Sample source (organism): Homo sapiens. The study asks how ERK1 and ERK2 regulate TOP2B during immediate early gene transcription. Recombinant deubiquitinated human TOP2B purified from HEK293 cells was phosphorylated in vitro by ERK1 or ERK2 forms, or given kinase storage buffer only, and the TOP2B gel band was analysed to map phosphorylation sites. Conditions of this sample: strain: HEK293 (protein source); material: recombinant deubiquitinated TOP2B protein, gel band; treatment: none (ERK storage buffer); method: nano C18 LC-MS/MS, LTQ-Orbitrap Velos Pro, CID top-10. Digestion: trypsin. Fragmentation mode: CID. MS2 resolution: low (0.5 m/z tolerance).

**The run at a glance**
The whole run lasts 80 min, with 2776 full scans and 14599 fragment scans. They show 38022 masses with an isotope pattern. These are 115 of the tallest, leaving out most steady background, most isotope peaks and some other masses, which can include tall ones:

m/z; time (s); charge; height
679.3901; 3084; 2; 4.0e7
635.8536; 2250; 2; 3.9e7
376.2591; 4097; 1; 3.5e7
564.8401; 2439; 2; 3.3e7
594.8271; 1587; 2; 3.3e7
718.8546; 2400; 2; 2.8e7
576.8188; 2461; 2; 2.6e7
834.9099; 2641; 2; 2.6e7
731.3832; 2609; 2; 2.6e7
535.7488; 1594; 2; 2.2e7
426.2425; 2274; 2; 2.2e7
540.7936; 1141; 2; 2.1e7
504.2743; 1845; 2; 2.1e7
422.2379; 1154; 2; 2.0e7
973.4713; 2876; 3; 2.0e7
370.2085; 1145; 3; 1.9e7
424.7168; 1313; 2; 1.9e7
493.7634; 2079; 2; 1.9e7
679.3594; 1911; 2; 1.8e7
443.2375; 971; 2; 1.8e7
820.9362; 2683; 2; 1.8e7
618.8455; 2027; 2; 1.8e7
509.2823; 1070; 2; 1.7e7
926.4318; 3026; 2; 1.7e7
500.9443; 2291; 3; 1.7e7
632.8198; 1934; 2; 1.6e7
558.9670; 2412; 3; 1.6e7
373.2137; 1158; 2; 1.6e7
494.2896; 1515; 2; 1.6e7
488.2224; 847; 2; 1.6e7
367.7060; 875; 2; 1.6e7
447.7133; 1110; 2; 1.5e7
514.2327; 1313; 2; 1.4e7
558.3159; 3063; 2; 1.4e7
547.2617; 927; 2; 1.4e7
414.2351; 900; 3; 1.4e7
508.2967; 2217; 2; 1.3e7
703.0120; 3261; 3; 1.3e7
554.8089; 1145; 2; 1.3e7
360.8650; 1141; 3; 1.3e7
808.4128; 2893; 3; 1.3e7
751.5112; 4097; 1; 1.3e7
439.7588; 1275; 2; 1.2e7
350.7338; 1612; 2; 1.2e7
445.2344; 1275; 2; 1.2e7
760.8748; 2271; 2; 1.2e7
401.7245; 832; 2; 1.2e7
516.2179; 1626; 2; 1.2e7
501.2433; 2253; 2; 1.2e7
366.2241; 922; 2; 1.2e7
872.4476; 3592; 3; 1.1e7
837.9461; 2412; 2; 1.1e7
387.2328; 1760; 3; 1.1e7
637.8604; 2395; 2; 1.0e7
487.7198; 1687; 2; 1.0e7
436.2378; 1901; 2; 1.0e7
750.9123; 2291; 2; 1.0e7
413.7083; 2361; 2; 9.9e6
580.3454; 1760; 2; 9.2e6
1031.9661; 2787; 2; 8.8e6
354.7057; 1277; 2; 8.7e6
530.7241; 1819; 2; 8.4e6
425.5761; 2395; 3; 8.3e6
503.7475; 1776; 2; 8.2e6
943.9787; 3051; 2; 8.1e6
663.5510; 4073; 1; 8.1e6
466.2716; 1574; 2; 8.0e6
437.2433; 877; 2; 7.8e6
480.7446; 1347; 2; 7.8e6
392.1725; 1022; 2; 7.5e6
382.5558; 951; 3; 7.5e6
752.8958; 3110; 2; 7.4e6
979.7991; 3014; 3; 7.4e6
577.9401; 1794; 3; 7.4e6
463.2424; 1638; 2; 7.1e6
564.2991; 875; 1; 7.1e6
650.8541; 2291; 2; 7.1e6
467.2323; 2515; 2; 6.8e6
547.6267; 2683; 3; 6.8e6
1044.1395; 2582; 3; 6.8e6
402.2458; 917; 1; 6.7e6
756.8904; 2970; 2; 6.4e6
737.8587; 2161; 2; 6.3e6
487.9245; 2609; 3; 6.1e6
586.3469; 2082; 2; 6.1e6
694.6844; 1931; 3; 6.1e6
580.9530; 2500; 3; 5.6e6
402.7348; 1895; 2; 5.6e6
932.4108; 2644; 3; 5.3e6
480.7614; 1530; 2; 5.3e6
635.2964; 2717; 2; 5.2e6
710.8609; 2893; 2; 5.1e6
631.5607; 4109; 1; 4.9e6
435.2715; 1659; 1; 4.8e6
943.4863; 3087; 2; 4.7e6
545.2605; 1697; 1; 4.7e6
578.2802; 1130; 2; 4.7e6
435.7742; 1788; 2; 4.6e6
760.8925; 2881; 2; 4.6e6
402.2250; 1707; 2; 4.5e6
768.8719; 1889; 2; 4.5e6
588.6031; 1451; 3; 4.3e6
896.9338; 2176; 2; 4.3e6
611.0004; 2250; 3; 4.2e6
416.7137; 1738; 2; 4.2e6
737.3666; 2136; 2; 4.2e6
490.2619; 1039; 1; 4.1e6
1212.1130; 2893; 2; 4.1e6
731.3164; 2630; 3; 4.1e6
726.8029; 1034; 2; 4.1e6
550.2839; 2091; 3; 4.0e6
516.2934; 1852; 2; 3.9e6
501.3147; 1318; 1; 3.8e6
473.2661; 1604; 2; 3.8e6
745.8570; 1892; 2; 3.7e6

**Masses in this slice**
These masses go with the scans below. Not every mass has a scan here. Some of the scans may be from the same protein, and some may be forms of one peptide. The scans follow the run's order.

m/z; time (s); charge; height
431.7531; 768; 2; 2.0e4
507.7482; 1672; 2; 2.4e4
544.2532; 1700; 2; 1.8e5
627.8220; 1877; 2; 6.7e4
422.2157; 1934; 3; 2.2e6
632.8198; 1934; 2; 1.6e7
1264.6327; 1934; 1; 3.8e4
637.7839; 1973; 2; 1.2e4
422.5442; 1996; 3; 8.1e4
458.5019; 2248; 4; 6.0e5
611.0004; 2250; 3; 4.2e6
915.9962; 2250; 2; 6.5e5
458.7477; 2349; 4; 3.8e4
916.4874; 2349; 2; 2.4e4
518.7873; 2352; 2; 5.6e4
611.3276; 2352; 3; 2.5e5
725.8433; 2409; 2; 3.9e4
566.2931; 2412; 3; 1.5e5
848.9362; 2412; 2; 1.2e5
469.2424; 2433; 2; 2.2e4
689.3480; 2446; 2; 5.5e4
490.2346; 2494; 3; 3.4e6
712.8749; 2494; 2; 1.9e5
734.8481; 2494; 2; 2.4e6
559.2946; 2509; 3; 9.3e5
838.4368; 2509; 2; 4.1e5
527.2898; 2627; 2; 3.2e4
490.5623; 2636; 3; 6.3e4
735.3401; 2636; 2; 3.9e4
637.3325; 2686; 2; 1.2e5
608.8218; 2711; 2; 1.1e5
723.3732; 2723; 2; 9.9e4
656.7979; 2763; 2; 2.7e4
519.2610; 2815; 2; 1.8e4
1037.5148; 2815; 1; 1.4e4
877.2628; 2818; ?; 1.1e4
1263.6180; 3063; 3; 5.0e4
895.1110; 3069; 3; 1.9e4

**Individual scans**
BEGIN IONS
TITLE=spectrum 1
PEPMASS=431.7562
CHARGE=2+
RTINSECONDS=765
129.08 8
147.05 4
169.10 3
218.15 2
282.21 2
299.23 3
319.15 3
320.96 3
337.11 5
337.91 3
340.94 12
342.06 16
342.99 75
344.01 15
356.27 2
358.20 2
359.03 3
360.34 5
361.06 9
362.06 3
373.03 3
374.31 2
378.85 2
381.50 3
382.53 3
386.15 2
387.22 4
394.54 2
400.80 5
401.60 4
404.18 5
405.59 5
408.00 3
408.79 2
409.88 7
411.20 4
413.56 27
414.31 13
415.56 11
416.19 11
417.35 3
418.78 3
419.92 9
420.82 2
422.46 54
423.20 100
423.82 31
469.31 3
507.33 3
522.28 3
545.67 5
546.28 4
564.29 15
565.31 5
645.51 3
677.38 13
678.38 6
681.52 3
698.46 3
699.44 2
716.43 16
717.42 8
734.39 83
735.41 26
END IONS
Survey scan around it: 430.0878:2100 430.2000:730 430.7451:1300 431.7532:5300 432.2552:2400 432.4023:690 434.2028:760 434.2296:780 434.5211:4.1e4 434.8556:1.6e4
Interpreted peaks: y(1)+ 147.05, y(2)+ 218.15, y(3)+ 319.15, y(5)+ 507.33, y(6)+ 564.29, y(7)+ 677.38, y(8)+ 734.39, b(3)+ 299.23, b(4)+ 356.27, b(8)+ 716.43, y(1)-H2O+ 129.08, y(6)-H2O+ 546.28, b(2)-NH3+ 169.10, b(3)-NH3+ 282.21, b(8)-H2O+ 698.46, p-H2O++ 423.20, y(6)+ isotope 565.31, y(7)+ isotope 678.38, y(8)+ isotope 735.41
Proposed sequence: KGLGTSTAK 99%

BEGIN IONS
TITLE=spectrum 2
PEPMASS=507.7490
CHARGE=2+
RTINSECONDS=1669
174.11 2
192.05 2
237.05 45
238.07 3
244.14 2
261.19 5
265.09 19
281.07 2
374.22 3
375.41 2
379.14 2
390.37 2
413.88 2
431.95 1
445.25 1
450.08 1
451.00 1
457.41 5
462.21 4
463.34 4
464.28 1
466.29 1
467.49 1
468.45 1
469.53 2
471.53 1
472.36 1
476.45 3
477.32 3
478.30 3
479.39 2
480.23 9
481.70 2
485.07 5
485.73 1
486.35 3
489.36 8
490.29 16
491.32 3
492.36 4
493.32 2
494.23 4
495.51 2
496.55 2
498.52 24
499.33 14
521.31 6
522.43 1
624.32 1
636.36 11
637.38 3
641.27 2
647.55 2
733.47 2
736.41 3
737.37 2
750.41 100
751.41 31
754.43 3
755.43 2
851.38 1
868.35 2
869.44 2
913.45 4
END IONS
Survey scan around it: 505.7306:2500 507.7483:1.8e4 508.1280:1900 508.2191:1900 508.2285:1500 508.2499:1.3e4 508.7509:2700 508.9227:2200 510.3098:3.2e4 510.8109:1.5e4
Interpreted peaks: y(2)+ 261.19, y(3)+ 374.22, y(4)+ 521.31, y(5)+ 636.36, y(6)+ 750.41, y(7)+ 913.45, y(7)++ 457.41, b(2)+ 265.09, b(3)+ 379.14, b(4)+ 494.23, b(5)+ 641.27, b(6)+ 754.43, b(7)+ 868.35, b(4)-NH3+ 477.32, b(6)-H2O+ 736.41, a(2)+ 237.05, p-H2O++ 498.52, y(4)+ isotope 522.43, y(5)+ isotope 637.38, y(6)+ isotope 751.41, b(7)+ isotope 869.44
Proposed sequence: TYNDFINK 99%

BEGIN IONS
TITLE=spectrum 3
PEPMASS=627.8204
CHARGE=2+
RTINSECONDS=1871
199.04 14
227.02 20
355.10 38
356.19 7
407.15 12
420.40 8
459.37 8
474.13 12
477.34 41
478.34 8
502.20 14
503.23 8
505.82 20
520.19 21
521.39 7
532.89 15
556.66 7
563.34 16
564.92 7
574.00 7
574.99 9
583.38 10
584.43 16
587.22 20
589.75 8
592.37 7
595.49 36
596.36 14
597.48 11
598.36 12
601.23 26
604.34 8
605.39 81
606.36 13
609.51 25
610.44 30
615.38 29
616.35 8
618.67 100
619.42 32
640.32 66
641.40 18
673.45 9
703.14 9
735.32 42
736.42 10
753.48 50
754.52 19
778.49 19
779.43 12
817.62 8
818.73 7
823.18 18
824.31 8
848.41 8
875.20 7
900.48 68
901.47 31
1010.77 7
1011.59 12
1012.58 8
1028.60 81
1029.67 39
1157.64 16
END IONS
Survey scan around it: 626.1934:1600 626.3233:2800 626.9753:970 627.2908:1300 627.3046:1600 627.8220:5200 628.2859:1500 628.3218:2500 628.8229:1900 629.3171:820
Interpreted peaks: y(4)+ 420.40, y(5)+ 477.34, y(6)+ 640.32, y(7)+ 753.48, y(8)+ 900.48, y(9)+ 1028.60, y(10)+ 1157.64, b(2)+ 227.02, b(3)+ 355.10, b(4)+ 502.20, b(5)+ 615.38, b(6)+ 778.49, y(5)-H2O+ 459.37, y(9)-H2O+ 1010.77, y(9)-NH3+ 1011.59, b(5)-NH3+ 598.36, b(7)-H2O+ 817.62, a(2)+ 199.04, p-H2O++ 618.67, b(3)+ isotope 356.19, y(5)+ isotope 478.34, b(5)+ isotope 616.35, y(6)+ isotope 641.40, y(7)+ isotope 754.52, b(6)+ isotope 779.43, y(8)+ isotope 901.47, y(9)-NH3+ isotope 1012.58, y(9)+ isotope 1029.67
Proposed sequence: PEQFLYGTATK 99%

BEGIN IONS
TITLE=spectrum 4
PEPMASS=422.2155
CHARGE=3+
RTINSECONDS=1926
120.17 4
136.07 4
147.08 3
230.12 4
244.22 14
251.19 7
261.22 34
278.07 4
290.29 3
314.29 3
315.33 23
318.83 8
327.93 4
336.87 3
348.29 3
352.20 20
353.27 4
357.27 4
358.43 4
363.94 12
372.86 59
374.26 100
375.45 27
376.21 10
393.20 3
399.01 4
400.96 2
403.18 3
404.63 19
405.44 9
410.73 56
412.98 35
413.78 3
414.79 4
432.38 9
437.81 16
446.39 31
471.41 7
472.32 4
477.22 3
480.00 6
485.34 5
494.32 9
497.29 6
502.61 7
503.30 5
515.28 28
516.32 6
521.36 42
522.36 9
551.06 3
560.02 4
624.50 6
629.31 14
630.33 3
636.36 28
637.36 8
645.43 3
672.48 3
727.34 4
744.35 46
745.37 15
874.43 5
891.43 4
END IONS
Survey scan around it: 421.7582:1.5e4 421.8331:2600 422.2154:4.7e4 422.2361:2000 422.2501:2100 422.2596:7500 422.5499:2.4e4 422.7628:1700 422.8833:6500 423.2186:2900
Compared with scan 2, the neutral mass is about 250.14 Da heavier. Recurring here: that scan's y(2)+, y(3)+, y(4)+ and y(5)+. Shifted by that mass: that scan's b(2)+ to 515.28 (b(4)+ here), b(3)+ to 629.31 (b(5)+ here), b(4)+ to 744.35 (b(6)+ here), b(5)+ to 891.43 (b(7)+ here).
Interpreted peaks: y(1)+ 147.08, y(2)+ 261.22, y(3)+ 374.26, y(4)+ 521.36, y(5)+ 636.36, y(5)++ 318.83, b(2)+ 251.19, b(3)+ 352.20, b(4)+ 515.28, b(5)+ 629.31, b(5)++ 315.33, b(6)+ 744.35, b(6)++ 372.86, b(7)+ 891.43, b(7)++ 446.39, y(2)-NH3+ 244.22, y(3)-NH3+ 357.27, b(4)-H2O+ 497.29, b(6)-NH3+ 727.34, b(6)-H2O++ 363.94, b(7)-NH3+ 874.43, imm F 120.17, imm Y 136.07, b(3)+ isotope 353.27, y(3)+ isotope 375.45, b(4)+ isotope 516.32, y(4)+ isotope 522.36, b(5)+ isotope 630.33, y(5)+ isotope 637.36, b(6)+ isotope 745.37
Proposed sequence: HLTYNDFINK 99%

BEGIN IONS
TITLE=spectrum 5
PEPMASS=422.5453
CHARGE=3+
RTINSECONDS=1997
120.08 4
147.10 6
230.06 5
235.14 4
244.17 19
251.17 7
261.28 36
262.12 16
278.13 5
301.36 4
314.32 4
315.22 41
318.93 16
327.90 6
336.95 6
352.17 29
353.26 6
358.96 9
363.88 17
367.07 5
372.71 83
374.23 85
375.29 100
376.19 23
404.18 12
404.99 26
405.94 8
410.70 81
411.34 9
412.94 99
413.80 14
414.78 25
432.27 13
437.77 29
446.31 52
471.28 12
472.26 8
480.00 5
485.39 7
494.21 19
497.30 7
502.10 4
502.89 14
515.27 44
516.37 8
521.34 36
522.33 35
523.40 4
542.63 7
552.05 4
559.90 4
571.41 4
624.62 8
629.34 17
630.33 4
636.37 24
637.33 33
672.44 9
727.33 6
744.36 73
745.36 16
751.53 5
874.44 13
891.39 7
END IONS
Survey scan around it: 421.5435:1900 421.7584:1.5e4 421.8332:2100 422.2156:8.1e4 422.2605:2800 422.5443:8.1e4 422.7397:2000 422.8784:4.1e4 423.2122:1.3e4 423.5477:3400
Relative to scan 4, the neutral mass is about 0.99 Da heavier. Shared peaks include that scan's b(4)+, b(5)+, b(5)++, b(6)+, b(6)++, b(7)+, b(7)++ and y(1)+.
Interpreted peaks: y(1)+ 147.10, y(2)+ 262.12, y(3)+ 375.29, y(4)+ 522.33, y(5)+ 637.33, y(6)+ 751.53, b(2)+ 251.17, b(3)+ 352.17, b(4)+ 515.27, b(5)+ 629.34, b(5)++ 315.22, b(6)+ 744.36, b(6)++ 372.71, b(7)+ 891.39, b(7)++ 446.31, b(8)++ 502.89, y(2)-H2O+ 244.17, b(4)-H2O+ 497.30, b(6)-NH3+ 727.33, b(6)-H2O++ 363.88, b(7)-NH3+ 874.44, b(8)-NH3++ or b(8)-H2O++ 494.21, imm F 120.08, b(3)+ isotope 353.26, b(4)+ isotope 516.37, y(4)+ isotope 523.40, b(5)+ isotope 630.33, b(6)+ isotope 745.36
Proposed sequence: HLTYNDFIN[Deamidated]K 95%

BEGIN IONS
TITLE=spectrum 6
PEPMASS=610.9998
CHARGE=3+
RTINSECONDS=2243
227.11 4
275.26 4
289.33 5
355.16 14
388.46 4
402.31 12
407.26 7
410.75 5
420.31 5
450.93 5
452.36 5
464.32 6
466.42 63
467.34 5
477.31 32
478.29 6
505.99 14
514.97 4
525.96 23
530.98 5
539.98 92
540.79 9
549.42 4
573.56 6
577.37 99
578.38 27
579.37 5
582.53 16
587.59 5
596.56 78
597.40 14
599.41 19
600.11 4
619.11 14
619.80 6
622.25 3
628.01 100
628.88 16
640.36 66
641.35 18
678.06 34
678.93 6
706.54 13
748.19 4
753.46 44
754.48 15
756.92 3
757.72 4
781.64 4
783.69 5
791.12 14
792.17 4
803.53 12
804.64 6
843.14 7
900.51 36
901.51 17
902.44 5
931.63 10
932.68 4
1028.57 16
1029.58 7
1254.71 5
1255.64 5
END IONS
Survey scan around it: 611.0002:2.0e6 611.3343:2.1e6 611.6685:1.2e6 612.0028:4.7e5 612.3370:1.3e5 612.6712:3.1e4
Compared with scan 3, this peptide measures about 576.35 Da heavier. Recurring here: that scan's y(4)+, y(5)+, y(6)+, y(7)+, y(8)+ and y(9)+. Moved by the same mass: that scan's b(2)+ to 803.53 (b(7)+ here), b(3)+ to 931.63 (b(8)+ here).
Interpreted peaks: y(4)+ 420.31, y(5)+ 477.31, y(6)+ 640.36, y(7)+ 753.46, y(8)+ 900.51, y(8)++ 450.93, y(9)+ 1028.57, y(9)++ 514.97, y(11)+ 1254.71, y(11)++ 628.01, y(14)++ 781.64, b(3)+ 407.26, b(4)+ 464.32, b(5)+ 577.37, b(5)++ 289.33, b(7)+ 803.53, b(8)+ 931.63, b(8)++ 466.42, b(9)++ 539.98, b(10)++ 596.56, b(11)++ 678.06, b(12)++ 706.54, b(13)++ 756.92, b(15)++ 843.14, y(6)-H2O+ 622.25, y(9)-H2O++ 505.99, a(5)+ 549.42, b(7)++ or y(4)-H2O+ 402.31, y(5)+ isotope 478.29, b(5)+ isotope 578.38, y(6)+ isotope 641.35, y(7)+ isotope 754.48, b(7)+ isotope 804.64, y(8)+ isotope 901.51, b(8)+ isotope 932.68, y(9)+ isotope 1029.58
Proposed sequence: RLHGLPEQFLYGTATK 99%

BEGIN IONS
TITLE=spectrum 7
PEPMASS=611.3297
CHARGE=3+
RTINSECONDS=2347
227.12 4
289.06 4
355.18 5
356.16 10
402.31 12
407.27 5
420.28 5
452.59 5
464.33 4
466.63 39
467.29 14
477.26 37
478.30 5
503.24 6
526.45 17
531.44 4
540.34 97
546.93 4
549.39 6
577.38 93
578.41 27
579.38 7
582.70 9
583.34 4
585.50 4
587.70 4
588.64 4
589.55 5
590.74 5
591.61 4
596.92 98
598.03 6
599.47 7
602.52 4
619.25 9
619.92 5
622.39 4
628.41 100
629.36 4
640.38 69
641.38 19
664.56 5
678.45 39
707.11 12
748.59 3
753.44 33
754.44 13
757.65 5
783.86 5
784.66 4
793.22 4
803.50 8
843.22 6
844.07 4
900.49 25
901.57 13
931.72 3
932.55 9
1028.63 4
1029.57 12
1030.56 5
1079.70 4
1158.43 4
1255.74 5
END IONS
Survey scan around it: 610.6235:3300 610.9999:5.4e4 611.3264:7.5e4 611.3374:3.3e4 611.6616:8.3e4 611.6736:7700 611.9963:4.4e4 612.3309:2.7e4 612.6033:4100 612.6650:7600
Compared with scan 6, the neutral mass is about 0.99 Da heavier. The peaks in common include scan 6's b(10)++, b(11)++, y(4)+, y(5)+, y(6)+, y(7)+, y(8)+ and y(11)++.
Interpreted peaks: y(4)+ 420.28, y(5)+ 477.26, y(6)+ 640.38, y(7)+ 753.44, y(8)+ 900.49, y(9)+ 1029.57, y(11)+ 1255.74, y(11)++ 628.41, b(3)+ 407.27, b(4)+ 464.33, b(5)+ 577.38, b(7)+ 803.50, b(8)+ 932.55, b(8)++ 466.63, b(9)+ 1079.70, b(9)++ 540.34, b(10)++ 596.92, b(11)++ 678.45, b(12)++ 707.11, b(13)++ 757.65, y(6)-H2O+ 622.39, y(11)-H2O++ 619.25, a(5)+ 549.39, y(4)-H2O+ or b(7)++ 402.31, y(5)+ isotope 478.30, b(5)+ isotope 578.41, y(6)+ isotope 641.38, y(7)+ isotope 754.44, y(8)+ isotope 901.57, y(9)+ isotope 1030.56
Proposed sequence: RLHGLPEQ[Deamidated]FLYGTATK 99%

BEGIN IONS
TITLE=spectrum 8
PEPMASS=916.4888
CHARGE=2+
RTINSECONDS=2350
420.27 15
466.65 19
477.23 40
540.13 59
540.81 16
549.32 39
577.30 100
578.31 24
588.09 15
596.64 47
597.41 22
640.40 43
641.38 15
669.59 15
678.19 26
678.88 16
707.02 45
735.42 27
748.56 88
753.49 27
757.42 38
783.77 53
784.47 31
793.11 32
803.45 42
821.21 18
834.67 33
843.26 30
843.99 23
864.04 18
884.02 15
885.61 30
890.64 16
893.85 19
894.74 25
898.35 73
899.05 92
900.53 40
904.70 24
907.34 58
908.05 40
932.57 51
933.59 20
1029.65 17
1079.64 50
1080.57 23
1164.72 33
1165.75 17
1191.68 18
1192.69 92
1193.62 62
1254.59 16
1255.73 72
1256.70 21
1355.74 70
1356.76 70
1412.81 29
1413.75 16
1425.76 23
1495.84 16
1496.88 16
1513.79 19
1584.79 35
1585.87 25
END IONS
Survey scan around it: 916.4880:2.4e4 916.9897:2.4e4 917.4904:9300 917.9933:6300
Same neutral mass as scan 7, in a different charge state and at about the same time. Shared peaks include that scan's b(13)++, y(4)+, y(5)+, y(6)+, y(7)+, y(8)+, y(9)+ and y(11)+.
Interpreted peaks: y(4)+ 420.27, y(5)+ 477.23, y(6)+ 640.40, y(7)+ 753.49, y(8)+ 900.53, y(9)+ 1029.65, y(11)+ 1255.73, y(13)+ 1425.76, b(5)+ 577.30, b(7)+ 803.45, b(8)+ 932.57, b(9)+ 1079.64, b(10)+ 1192.69, b(11)+ 1355.74, b(12)+ 1412.81, b(12)++ 707.02, b(13)+ 1513.79, b(13)++ 757.42, b(14)+ 1584.79, b(14)++ 793.11, y(7)-H2O+ 735.42, b(13)-H2O+ 1495.84, p-H2O++ 907.34, b(5)+ isotope 578.31, y(6)+ isotope 641.38, b(8)+ isotope 933.59, b(9)+ isotope 1080.57, b(10)+ isotope 1193.62, y(11)+ isotope 1256.70, b(11)+ isotope 1356.76, b(12)+ isotope 1413.75, b(13)-H2O+ isotope 1496.88, b(14)+ isotope 1585.87
Proposed sequence: RLHGLPEQ[Deamidated]FLYGTATK 99%

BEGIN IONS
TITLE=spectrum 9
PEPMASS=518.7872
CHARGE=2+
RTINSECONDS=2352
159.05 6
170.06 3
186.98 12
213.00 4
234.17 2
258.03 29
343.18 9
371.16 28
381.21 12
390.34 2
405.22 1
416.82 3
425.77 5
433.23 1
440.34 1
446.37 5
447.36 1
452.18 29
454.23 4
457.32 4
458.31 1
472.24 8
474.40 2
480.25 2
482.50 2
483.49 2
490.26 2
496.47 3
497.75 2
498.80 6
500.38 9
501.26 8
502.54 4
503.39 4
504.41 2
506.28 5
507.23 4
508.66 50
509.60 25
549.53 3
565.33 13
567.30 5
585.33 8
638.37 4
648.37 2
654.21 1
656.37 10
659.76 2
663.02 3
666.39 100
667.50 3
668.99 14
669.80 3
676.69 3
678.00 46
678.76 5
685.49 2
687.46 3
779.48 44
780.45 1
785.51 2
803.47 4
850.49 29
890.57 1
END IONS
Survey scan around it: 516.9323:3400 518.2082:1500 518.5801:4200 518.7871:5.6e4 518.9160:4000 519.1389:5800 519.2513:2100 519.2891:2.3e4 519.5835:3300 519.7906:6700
Interpreted peaks: y(2)+ 234.17, y(3)+ 381.21, y(4)+ 452.18, y(5)+ 565.33, y(6)+ 666.39, y(7)+ 779.48, y(8)+ 850.49, y(8)++ 425.77, b(2)+ 186.98, b(3)+ 258.03, b(4)+ 371.16, b(5)+ 472.24, b(6)+ 585.33, b(7)+ 656.37, b(8)+ 803.47, b(2)-NH3+ 170.06, b(5)-H2O+ 454.23, b(6)-H2O+ 567.30, b(7)-H2O+ 638.37, a(2)+ 159.05, a(4)+ 343.18, y(6)+ isotope 667.50, y(7)+ isotope 780.45
Proposed sequence: DAAITLAFSK 99%

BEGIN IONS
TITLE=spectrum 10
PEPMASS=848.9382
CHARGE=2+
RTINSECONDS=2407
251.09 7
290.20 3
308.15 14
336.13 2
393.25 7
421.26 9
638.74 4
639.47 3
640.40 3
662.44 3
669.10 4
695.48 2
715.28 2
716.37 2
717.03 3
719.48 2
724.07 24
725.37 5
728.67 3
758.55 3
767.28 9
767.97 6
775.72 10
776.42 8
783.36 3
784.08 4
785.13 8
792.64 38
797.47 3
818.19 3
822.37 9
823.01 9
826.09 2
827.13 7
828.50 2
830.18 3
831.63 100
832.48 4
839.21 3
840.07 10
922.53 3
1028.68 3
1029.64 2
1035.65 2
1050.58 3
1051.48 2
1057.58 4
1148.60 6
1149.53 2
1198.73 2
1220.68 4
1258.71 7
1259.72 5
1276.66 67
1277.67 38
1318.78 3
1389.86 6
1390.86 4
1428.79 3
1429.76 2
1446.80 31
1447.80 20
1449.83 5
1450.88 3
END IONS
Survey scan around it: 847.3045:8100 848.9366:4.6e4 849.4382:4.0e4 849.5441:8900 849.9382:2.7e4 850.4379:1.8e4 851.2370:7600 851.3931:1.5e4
Against scan 6, the neutral mass is about 134.12 Da lighter. The peaks in common include that scan's y(6)+ and y(9)+. Shifted by that mass: scan 6's b(8)+ to 797.47 (b(7)+ here).
Interpreted peaks: y(6)+ 640.40, y(9)+ 1028.68, y(11)+ 1276.66, y(12)+ 1389.86, y(12)++ 695.48, y(13)+ 1446.80, y(13)++ 724.07, y(14)++ 792.64, b(2)+ 251.09, b(3)+ 308.15, b(4)+ 421.26, b(7)+ 797.47, b(9)+ 1057.58, b(10)+ 1220.68, b(13)+ 1449.83, y(11)-H2O+ 1258.71, y(13)-H2O+ 1428.79, b(3)-H2O+ 290.20, a(4)+ 393.25, p-H2O++ 840.07, y(12)+ isotope 1390.86, y(13)+ isotope 1447.80, b(13)+ isotope 1450.88
Proposed sequence: LHGLPEQFLYGTATK with a sodium ion in place of a proton (+21.982 Da); the site is not settled 90%

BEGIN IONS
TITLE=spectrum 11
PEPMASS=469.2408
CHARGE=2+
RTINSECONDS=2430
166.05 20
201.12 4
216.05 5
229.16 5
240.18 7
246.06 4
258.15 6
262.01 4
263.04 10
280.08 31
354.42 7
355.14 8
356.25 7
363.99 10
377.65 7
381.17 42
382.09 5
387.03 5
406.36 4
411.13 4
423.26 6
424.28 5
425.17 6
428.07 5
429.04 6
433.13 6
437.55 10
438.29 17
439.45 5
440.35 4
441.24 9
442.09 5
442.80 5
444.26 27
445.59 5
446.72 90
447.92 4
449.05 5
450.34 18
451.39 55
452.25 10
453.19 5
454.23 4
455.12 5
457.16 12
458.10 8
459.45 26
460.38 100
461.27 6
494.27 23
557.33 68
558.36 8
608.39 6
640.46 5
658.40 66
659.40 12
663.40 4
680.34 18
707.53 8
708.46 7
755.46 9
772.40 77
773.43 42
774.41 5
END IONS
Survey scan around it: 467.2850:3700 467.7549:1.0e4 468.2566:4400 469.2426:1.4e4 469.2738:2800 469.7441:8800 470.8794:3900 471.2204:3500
Interpreted peaks: y(1)+ 166.05, y(2)+ 280.08, y(3)+ 381.17, y(4)+ 494.27, y(5)+ 680.34, b(2)+ 258.15, b(3)+ 444.26, b(4)+ 557.33, b(5)+ 658.40, b(6)+ 772.40, y(2)-NH3+ 263.04, y(5)-NH3+ 663.40, b(2)-H2O+ 240.18, b(6)-NH3+ 755.46, p-H2O++ 460.38, y(3)+ isotope 382.09, b(4)+ isotope 558.36, b(5)+ isotope 659.40, b(6)+ isotope 773.43
Proposed sequence: KEWLTNF 99%

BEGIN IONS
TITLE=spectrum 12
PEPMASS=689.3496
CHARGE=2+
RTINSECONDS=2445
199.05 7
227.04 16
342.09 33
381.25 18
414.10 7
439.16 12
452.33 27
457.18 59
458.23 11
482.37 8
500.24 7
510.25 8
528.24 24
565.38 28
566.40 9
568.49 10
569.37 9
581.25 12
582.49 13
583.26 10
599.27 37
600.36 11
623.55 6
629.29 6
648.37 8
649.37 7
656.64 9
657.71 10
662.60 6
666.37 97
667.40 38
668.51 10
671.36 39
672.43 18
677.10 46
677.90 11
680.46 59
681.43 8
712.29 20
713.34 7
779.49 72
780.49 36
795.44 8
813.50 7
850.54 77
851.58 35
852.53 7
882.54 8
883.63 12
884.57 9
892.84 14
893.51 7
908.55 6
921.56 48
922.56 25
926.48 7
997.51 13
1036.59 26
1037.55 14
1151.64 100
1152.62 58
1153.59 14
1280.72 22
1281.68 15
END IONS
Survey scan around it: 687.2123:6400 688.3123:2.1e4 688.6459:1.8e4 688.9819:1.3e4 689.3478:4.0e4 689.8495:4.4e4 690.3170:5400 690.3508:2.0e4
Against scan 9, this peptide measures about 341.12 Da heavier. Recurring here: scan 9's y(3)+, y(4)+, y(5)+, y(6)+, y(7)+ and y(8)+. Shifted by that mass: scan 9's b(2)+ to 528.24 (b(5)+ here), b(3)+ to 599.27 (b(6)+ here), b(4)+ to 712.29 (b(7)+ here), b(5)+ to 813.50 (b(8)+ here), b(6)+ to 926.48 (b(9)+ here).
Interpreted peaks: y(3)+ 381.25, y(4)+ 452.33, y(5)+ 565.38, y(6)+ 666.37, y(7)+ 779.49, y(8)+ 850.54, y(9)+ 921.56, y(10)+ 1036.59, y(11)+ 1151.64, y(12)+ 1280.72, b(2)+ 227.04, b(3)+ 342.09, b(4)+ 457.18, b(5)+ 528.24, b(6)+ 599.27, b(7)+ 712.29, b(8)+ 813.50, b(9)+ 926.48, b(10)+ 997.51, y(6)-H2O+ 648.37, b(4)-H2O+ 439.16, b(5)-H2O+ 510.25, b(6)-H2O+ 581.25, b(8)-H2O+ 795.44, b(9)-H2O+ 908.55, a(2)+ 199.05, a(5)+ 500.24, p-H2O++ 680.46, b(4)+ isotope 458.23, y(5)+ isotope 566.40, b(6)+ isotope 600.36, y(6)+ isotope 667.40, b(7)+ isotope 713.34, y(7)+ isotope 780.49, y(8)+ isotope 851.58, y(9)+ isotope 922.56, y(10)+ isotope 1037.55, y(11)+ isotope 1152.62, y(12)+ isotope 1281.68
Proposed sequence: PEDDAAITLAFSK 99%

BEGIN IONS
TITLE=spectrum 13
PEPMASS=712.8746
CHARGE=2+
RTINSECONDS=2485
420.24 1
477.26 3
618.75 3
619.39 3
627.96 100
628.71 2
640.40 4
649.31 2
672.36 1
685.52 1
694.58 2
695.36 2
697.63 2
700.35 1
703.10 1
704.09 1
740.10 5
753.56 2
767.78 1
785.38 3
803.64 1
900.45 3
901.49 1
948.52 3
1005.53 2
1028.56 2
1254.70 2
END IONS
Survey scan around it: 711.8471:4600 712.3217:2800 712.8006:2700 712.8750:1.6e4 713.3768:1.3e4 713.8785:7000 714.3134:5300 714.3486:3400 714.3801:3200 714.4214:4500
Compared with scan 3, the neutral mass is about 170.11 Da heavier. Recurring here: scan 3's y(4)+, y(5)+, y(6)+, y(7)+, y(8)+ and y(9)+. Shifted by that mass: that scan's b(4)+ to 672.36 (b(6)+ here), b(5)+ to 785.38 (b(7)+ here), b(6)+ to 948.52 (b(8)+ here).
Interpreted peaks: y(4)+ 420.24, y(5)+ 477.26, y(6)+ 640.40, y(7)+ 753.56, y(8)+ 900.45, y(9)+ 1028.56, y(11)++ 627.96, b(6)+ 672.36, b(7)+ 785.38, b(8)+ 948.52, b(9)+ 1005.53, y(11)-H2O++ 618.75, y(8)+ isotope 901.49
Proposed sequence: GLPEQFLYGTATK 99%

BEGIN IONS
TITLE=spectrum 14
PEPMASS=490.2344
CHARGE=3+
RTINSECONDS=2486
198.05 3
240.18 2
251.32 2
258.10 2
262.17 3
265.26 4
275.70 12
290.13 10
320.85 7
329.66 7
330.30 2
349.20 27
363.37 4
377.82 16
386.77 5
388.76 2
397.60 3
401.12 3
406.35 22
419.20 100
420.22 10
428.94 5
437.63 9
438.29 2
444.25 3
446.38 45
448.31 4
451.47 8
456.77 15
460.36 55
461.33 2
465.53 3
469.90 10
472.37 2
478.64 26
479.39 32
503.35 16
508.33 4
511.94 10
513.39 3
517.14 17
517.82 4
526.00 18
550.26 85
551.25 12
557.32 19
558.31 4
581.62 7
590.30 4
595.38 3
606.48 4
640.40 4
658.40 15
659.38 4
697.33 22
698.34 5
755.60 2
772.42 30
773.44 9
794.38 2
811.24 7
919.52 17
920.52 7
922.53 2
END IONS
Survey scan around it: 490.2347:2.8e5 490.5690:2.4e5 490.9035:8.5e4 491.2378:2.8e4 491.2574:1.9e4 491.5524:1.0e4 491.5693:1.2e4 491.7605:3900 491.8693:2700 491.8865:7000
Relative to scan 11, this peptide measures about 531.21 Da heavier. The peaks in common include that scan's b(2)+, b(3)+, b(4)+, b(5)+ and b(6)+. Moved by the same mass: scan 11's y(1)+ to 697.33 (y(5)+ here).
Interpreted peaks: y(2)+ 290.13, y(3)+ 419.20, y(4)+ 550.26, y(4)++ 275.70, y(5)+ 697.33, y(5)++ 349.20, y(6)++ 406.35, y(7)++ 456.77, y(8)++ 513.39, y(9)++ 606.48, b(2)+ 258.10, b(3)+ 444.25, b(4)+ 557.32, b(5)+ 658.40, b(5)++ 329.66, b(6)+ 772.42, b(6)++ 386.77, b(7)+ 919.52, b(7)++ 460.36, b(8)++ 526.00, b(9)++ 590.30, y(3)-H2O+ 401.12, b(2)-H2O+ 240.18, b(5)-H2O+ 640.40, b(6)-H2O++ 377.82, b(7)-H2O++ 451.47, y(3)+ isotope 420.22, y(4)+ isotope 551.25, b(4)+ isotope 558.31, b(5)+ isotope 659.38, y(5)+ isotope 698.34, b(6)+ isotope 773.44, b(7)+ isotope 920.52
Proposed sequence: KEWLTNFMEDR 99%

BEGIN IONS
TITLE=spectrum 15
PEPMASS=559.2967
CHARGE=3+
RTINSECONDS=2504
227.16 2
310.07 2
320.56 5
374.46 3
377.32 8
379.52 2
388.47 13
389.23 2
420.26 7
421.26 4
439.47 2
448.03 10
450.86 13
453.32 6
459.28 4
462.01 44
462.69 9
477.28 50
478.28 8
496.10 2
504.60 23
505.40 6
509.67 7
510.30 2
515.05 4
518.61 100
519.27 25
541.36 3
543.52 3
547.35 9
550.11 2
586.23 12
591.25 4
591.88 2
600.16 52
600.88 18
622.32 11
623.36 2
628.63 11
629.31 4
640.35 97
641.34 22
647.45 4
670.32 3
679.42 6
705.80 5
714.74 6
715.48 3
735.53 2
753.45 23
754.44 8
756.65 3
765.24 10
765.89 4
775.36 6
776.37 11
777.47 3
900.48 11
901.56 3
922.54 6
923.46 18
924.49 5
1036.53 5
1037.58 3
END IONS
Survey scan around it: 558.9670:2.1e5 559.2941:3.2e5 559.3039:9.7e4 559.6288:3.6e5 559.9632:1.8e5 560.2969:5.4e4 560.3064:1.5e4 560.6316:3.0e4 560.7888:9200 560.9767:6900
Compared with scan 8, the neutral mass is about 156.09 Da lighter. Recurring here: scan 8's y(4)+, y(5)+, y(6)+, y(7)+ and y(8)+. Moved by the same mass, divided by the ion's charge: that scan's b(7)+ to 647.45 (b(6)+ here), b(8)+ to 776.37 (b(7)+ here), b(9)+ to 923.46 (b(8)+ here), b(10)+ to 1036.53 (b(9)+ here), b(13)++ to 679.42 (b(12)++ here).
Interpreted peaks: y(4)+ 420.26, y(5)+ 477.28, y(6)+ 640.35, y(7)+ 753.45, y(7)++ 377.32, y(8)+ 900.48, y(8)++ 450.86, b(6)+ 647.45, b(7)+ 776.37, b(7)++ 388.47, b(8)+ 923.46, b(8)++ 462.01, b(9)+ 1036.53, b(9)++ 518.61, b(10)++ 600.16, b(12)++ 679.42, b(14)++ 765.24, y(5)-H2O+ 459.28, y(6)-H2O+ 622.32, y(11)++ or b(11)++ 628.63, y(5)+ isotope 478.28, y(6)+ isotope 641.34, y(7)+ isotope 754.44, b(7)+ isotope 777.47, y(8)+ isotope 901.56, b(8)+ isotope 924.49, b(9)+ isotope 1037.58
Proposed sequence: LHGLPEQ[Deamidated]FLYGTATK 90%

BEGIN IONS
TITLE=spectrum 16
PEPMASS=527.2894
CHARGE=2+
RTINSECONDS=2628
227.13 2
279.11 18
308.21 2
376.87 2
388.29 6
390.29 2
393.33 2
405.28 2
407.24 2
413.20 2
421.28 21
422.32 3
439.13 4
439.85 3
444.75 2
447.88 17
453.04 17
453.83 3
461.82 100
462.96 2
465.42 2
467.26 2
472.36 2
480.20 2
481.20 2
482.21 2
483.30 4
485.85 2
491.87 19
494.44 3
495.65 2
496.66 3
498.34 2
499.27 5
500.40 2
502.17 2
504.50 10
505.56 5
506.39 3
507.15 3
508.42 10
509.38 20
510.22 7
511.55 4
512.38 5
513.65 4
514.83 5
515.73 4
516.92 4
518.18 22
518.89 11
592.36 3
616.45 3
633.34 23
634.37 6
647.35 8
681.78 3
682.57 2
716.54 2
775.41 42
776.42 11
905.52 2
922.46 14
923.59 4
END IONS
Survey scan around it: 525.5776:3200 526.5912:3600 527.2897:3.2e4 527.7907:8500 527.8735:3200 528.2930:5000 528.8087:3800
Interpreted peaks: y(2)+ 279.11, y(3)+ 407.24, y(5)+ 633.34, b(4)+ 421.28, b(6)+ 647.35, b(7)+ 775.41, b(8)+ 922.46, b(8)++ or y(8)-H2O++ 461.82, b(4)+ isotope 422.32, y(5)+ isotope 634.37, b(7)+ isotope 776.42, b(8)+ isotope 923.59
Proposed sequence: LHGLPEQFL 99%

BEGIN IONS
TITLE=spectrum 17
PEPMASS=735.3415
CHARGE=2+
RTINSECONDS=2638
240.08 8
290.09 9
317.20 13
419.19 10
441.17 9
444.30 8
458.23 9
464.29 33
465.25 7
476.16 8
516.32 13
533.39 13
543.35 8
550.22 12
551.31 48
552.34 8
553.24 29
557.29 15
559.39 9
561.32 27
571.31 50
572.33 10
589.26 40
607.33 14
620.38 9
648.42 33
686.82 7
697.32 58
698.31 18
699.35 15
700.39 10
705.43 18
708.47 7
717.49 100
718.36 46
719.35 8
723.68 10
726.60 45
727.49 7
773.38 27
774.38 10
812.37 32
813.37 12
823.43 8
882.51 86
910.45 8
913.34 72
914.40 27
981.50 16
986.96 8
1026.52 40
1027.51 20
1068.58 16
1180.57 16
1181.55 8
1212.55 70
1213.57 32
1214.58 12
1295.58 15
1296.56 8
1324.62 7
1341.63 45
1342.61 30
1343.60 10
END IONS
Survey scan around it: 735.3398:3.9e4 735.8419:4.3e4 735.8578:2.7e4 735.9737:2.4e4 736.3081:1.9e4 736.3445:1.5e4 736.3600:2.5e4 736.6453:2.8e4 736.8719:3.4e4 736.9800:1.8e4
Relative to scan 14, the neutral mass is about 0.99 Da heavier. The peaks in common include that scan's b(3)+, b(4)+, y(2)+, y(3)+, y(4)+ and y(5)+.
Interpreted peaks: y(2)+ 290.09, y(3)+ 419.19, y(4)+ 550.22, y(5)+ 697.32, y(6)+ 812.37, y(7)+ 913.34, y(8)+ 1026.52, y(9)+ 1212.55, y(10)+ 1341.63, b(3)+ 444.30, b(4)+ 557.29, b(6)+ 773.38, b(9)+ 1180.57, b(10)+ 1295.58, b(10)++ 648.42, y(10)-NH3+ 1324.62, b(2)-H2O+ 240.08, p-H2O++ 726.60, y(5)+ isotope 698.31, b(6)+ isotope 774.38, y(6)+ isotope 813.37, y(7)+ isotope 914.40, y(8)+ isotope 1027.51, b(9)+ isotope 1181.55, y(9)+ isotope 1213.57, b(10)+ isotope 1296.56, y(10)+ isotope 1342.61
Proposed sequence: KEWLTN[Deamidated]FMEDR 99%

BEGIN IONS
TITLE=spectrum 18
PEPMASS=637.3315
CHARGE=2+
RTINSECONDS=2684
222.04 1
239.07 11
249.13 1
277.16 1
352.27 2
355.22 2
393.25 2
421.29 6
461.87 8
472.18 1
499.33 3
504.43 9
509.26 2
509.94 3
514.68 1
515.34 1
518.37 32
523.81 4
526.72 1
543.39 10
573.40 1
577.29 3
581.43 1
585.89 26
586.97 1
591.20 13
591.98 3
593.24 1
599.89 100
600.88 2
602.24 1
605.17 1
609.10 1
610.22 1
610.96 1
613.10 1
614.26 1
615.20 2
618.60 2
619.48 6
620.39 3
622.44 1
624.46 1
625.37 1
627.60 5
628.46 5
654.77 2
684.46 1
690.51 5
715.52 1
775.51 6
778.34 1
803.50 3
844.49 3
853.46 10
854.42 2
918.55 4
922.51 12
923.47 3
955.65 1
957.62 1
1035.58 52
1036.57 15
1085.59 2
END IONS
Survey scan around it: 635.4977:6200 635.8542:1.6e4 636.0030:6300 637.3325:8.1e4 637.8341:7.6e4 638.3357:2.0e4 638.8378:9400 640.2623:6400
Relative to scan 16, this peptide measures about 220.08 Da heavier. Recurring here: that scan's b(4)+, b(7)+ and b(8)+. Moved by the same mass: scan 16's y(2)+ to 499.33 (y(4)+ here), y(5)+ to 853.46 (y(7)+ here).
Interpreted peaks: y(2)+ 239.07, y(3)+ 352.27, y(4)+ 499.33, y(7)+ 853.46, b(4)+ 421.29, b(5)+ 518.37, b(7)+ 775.51, b(8)+ 922.51, b(8)++ 461.87, b(9)+ 1035.58, b(10)++ 599.89, a(6)+ 619.48, p-H2O++ 628.46, y(7)+ isotope 854.42, b(8)+ isotope 923.47, b(9)+ isotope 1036.57
Proposed sequence: LHGLPEQFLYG 99%

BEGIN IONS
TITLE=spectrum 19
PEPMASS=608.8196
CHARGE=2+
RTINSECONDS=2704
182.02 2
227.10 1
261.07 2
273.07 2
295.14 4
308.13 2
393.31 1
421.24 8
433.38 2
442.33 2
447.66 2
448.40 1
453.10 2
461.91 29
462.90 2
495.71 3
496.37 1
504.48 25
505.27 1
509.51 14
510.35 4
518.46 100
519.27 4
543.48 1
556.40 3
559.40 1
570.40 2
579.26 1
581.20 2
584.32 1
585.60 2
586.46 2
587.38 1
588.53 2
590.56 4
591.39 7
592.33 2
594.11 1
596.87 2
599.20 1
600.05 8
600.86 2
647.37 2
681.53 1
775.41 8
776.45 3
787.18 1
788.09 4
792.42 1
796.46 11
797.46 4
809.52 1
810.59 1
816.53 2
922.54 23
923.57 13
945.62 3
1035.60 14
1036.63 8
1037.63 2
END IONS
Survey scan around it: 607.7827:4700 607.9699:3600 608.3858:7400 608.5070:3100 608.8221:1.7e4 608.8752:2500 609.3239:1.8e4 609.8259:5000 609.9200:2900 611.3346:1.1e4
Against scan 18, the neutral mass is about 57.02 Da lighter. Shared peaks include scan 18's b(4)+, b(7)+, b(8)+, b(8)++ and b(9)+. Shifted by that mass: that scan's y(3)+ to 295.14 (y(2)+ here), y(4)+ to 442.33 (y(3)+ here), y(7)+ to 796.46 (y(6)+ here).
Interpreted peaks: y(2)+ 295.14, y(3)+ 442.33, y(6)+ 796.46, b(4)+ 421.24, b(7)+ 775.41, b(8)+ 922.54, b(8)++ 461.91, b(9)+ 1035.60, b(9)-H2O++ 509.51, b(5)+ or b(9)++ 518.46, p-H2O++ 600.05, b(7)+ isotope 776.45, y(6)+ isotope 797.46, b(8)+ isotope 923.57, b(9)+ isotope 1036.63
Proposed sequence: LHGLPEQFLY 99%

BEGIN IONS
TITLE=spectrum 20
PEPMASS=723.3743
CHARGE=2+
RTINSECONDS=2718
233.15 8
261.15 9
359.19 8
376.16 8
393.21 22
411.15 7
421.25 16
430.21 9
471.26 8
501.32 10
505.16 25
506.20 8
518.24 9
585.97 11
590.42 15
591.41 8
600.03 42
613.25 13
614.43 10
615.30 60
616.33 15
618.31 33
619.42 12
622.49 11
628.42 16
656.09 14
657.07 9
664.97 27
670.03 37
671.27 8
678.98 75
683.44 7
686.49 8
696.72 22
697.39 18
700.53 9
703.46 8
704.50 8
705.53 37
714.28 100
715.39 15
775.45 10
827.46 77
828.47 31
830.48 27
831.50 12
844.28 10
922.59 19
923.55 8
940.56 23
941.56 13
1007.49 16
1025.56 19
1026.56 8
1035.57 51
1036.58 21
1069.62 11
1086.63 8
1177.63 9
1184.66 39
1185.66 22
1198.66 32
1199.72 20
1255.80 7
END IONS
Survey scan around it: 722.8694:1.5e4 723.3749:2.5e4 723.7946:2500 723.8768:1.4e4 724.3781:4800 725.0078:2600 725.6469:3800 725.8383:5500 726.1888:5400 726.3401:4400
Compared with scan 18, this peptide measures about 172.09 Da heavier. Shared peaks include that scan's b(4)+, b(5)+, b(7)+, b(8)+, b(9)+ and b(10)++. Moved by the same mass: that scan's y(2)+ to 411.15 (y(4)+ here), y(7)+ to 1025.56 (y(9)+ here).
Interpreted peaks: y(4)+ 411.15, y(9)+ 1025.56, b(4)+ 421.25, b(5)+ 518.24, b(7)+ 775.45, b(8)+ 922.59, b(9)+ 1035.57, b(10)+ 1198.66, b(10)++ 600.03, b(11)+ 1255.80, b(12)++ 678.98, y(11)-H2O+ 1177.63, b(2)-H2O+ 233.15, a(4)+ or y(4)-H2O+ 393.21, p-H2O++ 714.28, b(8)+ isotope 923.55, y(9)+ isotope 1026.56, b(9)+ isotope 1036.58, b(10)+ isotope 1199.72
Proposed sequence: LHGLPEQFLYGTA 99%

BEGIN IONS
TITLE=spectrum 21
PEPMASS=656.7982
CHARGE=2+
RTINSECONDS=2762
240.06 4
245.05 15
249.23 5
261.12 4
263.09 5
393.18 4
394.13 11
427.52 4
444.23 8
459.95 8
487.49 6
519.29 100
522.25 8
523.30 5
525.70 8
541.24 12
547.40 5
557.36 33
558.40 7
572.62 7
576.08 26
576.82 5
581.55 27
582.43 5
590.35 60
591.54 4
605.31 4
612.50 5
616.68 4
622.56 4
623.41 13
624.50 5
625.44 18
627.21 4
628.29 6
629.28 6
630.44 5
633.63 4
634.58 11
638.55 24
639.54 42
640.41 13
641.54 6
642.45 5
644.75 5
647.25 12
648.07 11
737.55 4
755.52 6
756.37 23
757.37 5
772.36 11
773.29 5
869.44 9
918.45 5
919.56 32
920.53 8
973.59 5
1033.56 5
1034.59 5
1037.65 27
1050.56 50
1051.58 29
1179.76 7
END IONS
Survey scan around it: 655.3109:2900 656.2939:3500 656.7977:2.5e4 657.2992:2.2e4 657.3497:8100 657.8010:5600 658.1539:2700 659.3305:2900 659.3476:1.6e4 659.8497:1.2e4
Against scan 14, this peptide measures about 156.10 Da lighter. The peaks in common include that scan's b(3)+, b(4)+, b(6)+, b(7)+ and b(9)++. Shifted by that mass: scan 14's y(3)+ to 263.09 (y(2)+ here), y(4)+ to 394.13 (y(3)+ here), y(5)+ to 541.24 (y(4)+ here).
Interpreted peaks: y(2)+ 263.09, y(3)+ 394.13, y(4)+ 541.24, y(6)+ 756.37, y(7)+ 869.44, b(3)+ 444.23, b(4)+ 557.36, b(6)+ 772.36, b(7)+ 919.56, b(8)+ 1050.56, b(9)++ 590.35, y(2)-H2O+ 245.05, b(8)-NH3+ 1033.56, b(4)+ isotope 558.40, y(6)+ isotope 757.37, b(6)+ isotope 773.29, b(7)+ isotope 920.53, b(8)+ isotope 1051.58
Proposed sequence: KEWLTNFMED 99%

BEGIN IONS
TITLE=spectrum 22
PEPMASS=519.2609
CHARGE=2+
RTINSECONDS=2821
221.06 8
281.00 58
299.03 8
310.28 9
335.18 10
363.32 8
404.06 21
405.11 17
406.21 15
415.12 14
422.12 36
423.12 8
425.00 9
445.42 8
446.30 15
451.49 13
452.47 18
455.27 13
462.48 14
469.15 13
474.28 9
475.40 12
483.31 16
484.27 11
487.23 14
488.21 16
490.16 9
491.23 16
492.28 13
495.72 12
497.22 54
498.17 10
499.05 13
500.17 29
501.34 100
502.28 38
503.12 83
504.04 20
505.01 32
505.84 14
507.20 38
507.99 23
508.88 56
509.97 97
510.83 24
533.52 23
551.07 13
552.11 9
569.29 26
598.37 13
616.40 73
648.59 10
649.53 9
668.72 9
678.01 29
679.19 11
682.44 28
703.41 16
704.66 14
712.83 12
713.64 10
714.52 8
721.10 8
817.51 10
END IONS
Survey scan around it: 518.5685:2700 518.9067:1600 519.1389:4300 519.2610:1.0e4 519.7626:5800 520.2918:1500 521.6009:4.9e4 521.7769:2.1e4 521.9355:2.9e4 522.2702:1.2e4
Interpreted peaks: y(2)+ 221.06, y(3)+ 335.18, y(4)+ 422.12, y(5)+ 569.29, y(6)+ 682.44, b(5)+ 616.40, b(6)+ 703.41, b(7)+ 817.51, b(5)-H2O+ 598.37, p-H2O++ 509.97, y(4)+ isotope 423.12
Proposed sequence: ELILFSNSD 99%

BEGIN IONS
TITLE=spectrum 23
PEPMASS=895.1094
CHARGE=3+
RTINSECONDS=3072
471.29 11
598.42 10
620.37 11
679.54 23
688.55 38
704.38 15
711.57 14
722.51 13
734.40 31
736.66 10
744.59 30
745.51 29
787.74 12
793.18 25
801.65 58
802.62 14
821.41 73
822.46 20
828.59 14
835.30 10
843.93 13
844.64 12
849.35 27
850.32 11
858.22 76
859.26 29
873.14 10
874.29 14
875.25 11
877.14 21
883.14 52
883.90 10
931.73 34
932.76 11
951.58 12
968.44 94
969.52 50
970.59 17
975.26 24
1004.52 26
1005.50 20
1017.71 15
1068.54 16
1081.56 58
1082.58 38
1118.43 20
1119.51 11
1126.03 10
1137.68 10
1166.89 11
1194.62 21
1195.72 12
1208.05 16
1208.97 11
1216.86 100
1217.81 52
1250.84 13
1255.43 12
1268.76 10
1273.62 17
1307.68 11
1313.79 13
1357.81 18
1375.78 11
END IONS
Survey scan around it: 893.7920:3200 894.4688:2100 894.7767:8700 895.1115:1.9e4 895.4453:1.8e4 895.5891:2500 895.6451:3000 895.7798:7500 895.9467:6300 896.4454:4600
Interpreted peaks: y(5)+ 620.37, y(6)+ 734.40, y(7)+ 821.41, y(8)+ 968.44, y(9)+ 1081.56, y(10)+ 1194.62, y(11)+ 1307.68, y(19)++ 1166.89, y(20)++ 1216.86, y(21)++ 1273.62, b(8)+ 1004.52, b(14)++ 858.22, b(21)++ 1255.43, y(7)+ isotope 822.46, y(8)+ isotope 969.52, b(8)+ isotope 1005.50, y(9)+ isotope 1082.58, y(10)+ isotope 1195.72
Proposed sequence: HLTYNDFIN[Deamidated]KELILFSNSDNER 70%; HLTYNDFINKELILFSNSDNER with an M+1 precursor 10%; HLTYN[Deamidated]DFINKELILFSNSDNER 5%

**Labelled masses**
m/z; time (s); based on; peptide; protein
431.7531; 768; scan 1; KGLGTSTAK; TOP2B
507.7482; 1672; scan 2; TYNDFINK; TOP2B (or a close relative)
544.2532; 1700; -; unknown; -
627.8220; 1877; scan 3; PEQFLYGTATK; TOP2B
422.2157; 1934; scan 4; HLTYNDFINK; TOP2B
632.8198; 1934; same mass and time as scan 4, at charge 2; HLTYNDFINK; TOP2B
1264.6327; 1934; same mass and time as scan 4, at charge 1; HLTYNDFINK; TOP2B
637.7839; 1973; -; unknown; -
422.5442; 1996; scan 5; HLTYNDFIN[Deamidated]K; TOP2B
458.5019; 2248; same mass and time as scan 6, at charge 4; RLHGLPEQFLYGTATK; TOP2B
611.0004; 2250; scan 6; RLHGLPEQFLYGTATK; TOP2B
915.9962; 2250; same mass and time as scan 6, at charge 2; RLHGLPEQFLYGTATK; TOP2B
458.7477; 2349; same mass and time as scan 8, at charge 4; RLHGLPEQ[Deamidated]FLYGTATK; TOP2B
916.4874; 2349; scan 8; RLHGLPEQ[Deamidated]FLYGTATK; TOP2B
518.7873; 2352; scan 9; DAAITLAFSK; TOP2B
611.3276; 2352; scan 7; RLHGLPEQ[Deamidated]FLYGTATK; TOP2B
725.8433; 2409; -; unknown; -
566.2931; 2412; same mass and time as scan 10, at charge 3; LHGLPEQFLYGTATK with a sodium ion in place of a proton (+21.982 Da) (unlocalised); TOP2B
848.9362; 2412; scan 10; LHGLPEQFLYGTATK with a sodium ion in place of a proton (+21.982 Da) (unlocalised); TOP2B
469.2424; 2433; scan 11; KEWLTNF; TOP2B (or a close relative)
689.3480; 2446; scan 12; PEDDAAITLAFSK; TOP2B
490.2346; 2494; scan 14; KEWLTNFMEDR; TOP2B (or a close relative)
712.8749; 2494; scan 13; GLPEQFLYGTATK; TOP2B
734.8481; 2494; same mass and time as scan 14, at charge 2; KEWLTNFMEDR; TOP2B (or a close relative)
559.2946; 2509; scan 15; LHGLPEQ[Deamidated]FLYGTATK; TOP2B
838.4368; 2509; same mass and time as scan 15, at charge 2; LHGLPEQ[Deamidated]FLYGTATK; TOP2B
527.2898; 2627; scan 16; LHGLPEQFL; TOP2B
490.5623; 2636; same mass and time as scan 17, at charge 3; KEWLTN[Deamidated]FMEDR; TOP2B (or a close relative)
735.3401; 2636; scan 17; KEWLTN[Deamidated]FMEDR; TOP2B (or a close relative)
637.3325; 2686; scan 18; LHGLPEQFLYG; TOP2B
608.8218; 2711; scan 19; LHGLPEQFLY; TOP2B
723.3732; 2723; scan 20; LHGLPEQFLYGTA; TOP2B
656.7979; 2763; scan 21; KEWLTNFMED; TOP2B (or a close relative)
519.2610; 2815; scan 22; ELILFSNSD; TOP2B (or a close relative)
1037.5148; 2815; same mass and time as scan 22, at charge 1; ELILFSNSD; TOP2B (or a close relative)
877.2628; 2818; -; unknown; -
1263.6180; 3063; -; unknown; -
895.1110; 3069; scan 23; HLTYNDFIN[Deamidated]KELILFSNSDNER (modification uncertain); TOP2B

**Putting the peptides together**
- Scans 1, 2, 3, 4, 5, 6, 7, 8, 9, 10, 11, 12, 13, 14, 15, 16, 17, 18, 19, 20, 21, 22 and 23: 18 peptides of DNA topoisomerase 2-beta (TOP2B, Q02880). These scans cover residues 635-643, 664-676, 683-693 and 697-734 of its 1626 residues. 5 of the peptides could also come from a close relative.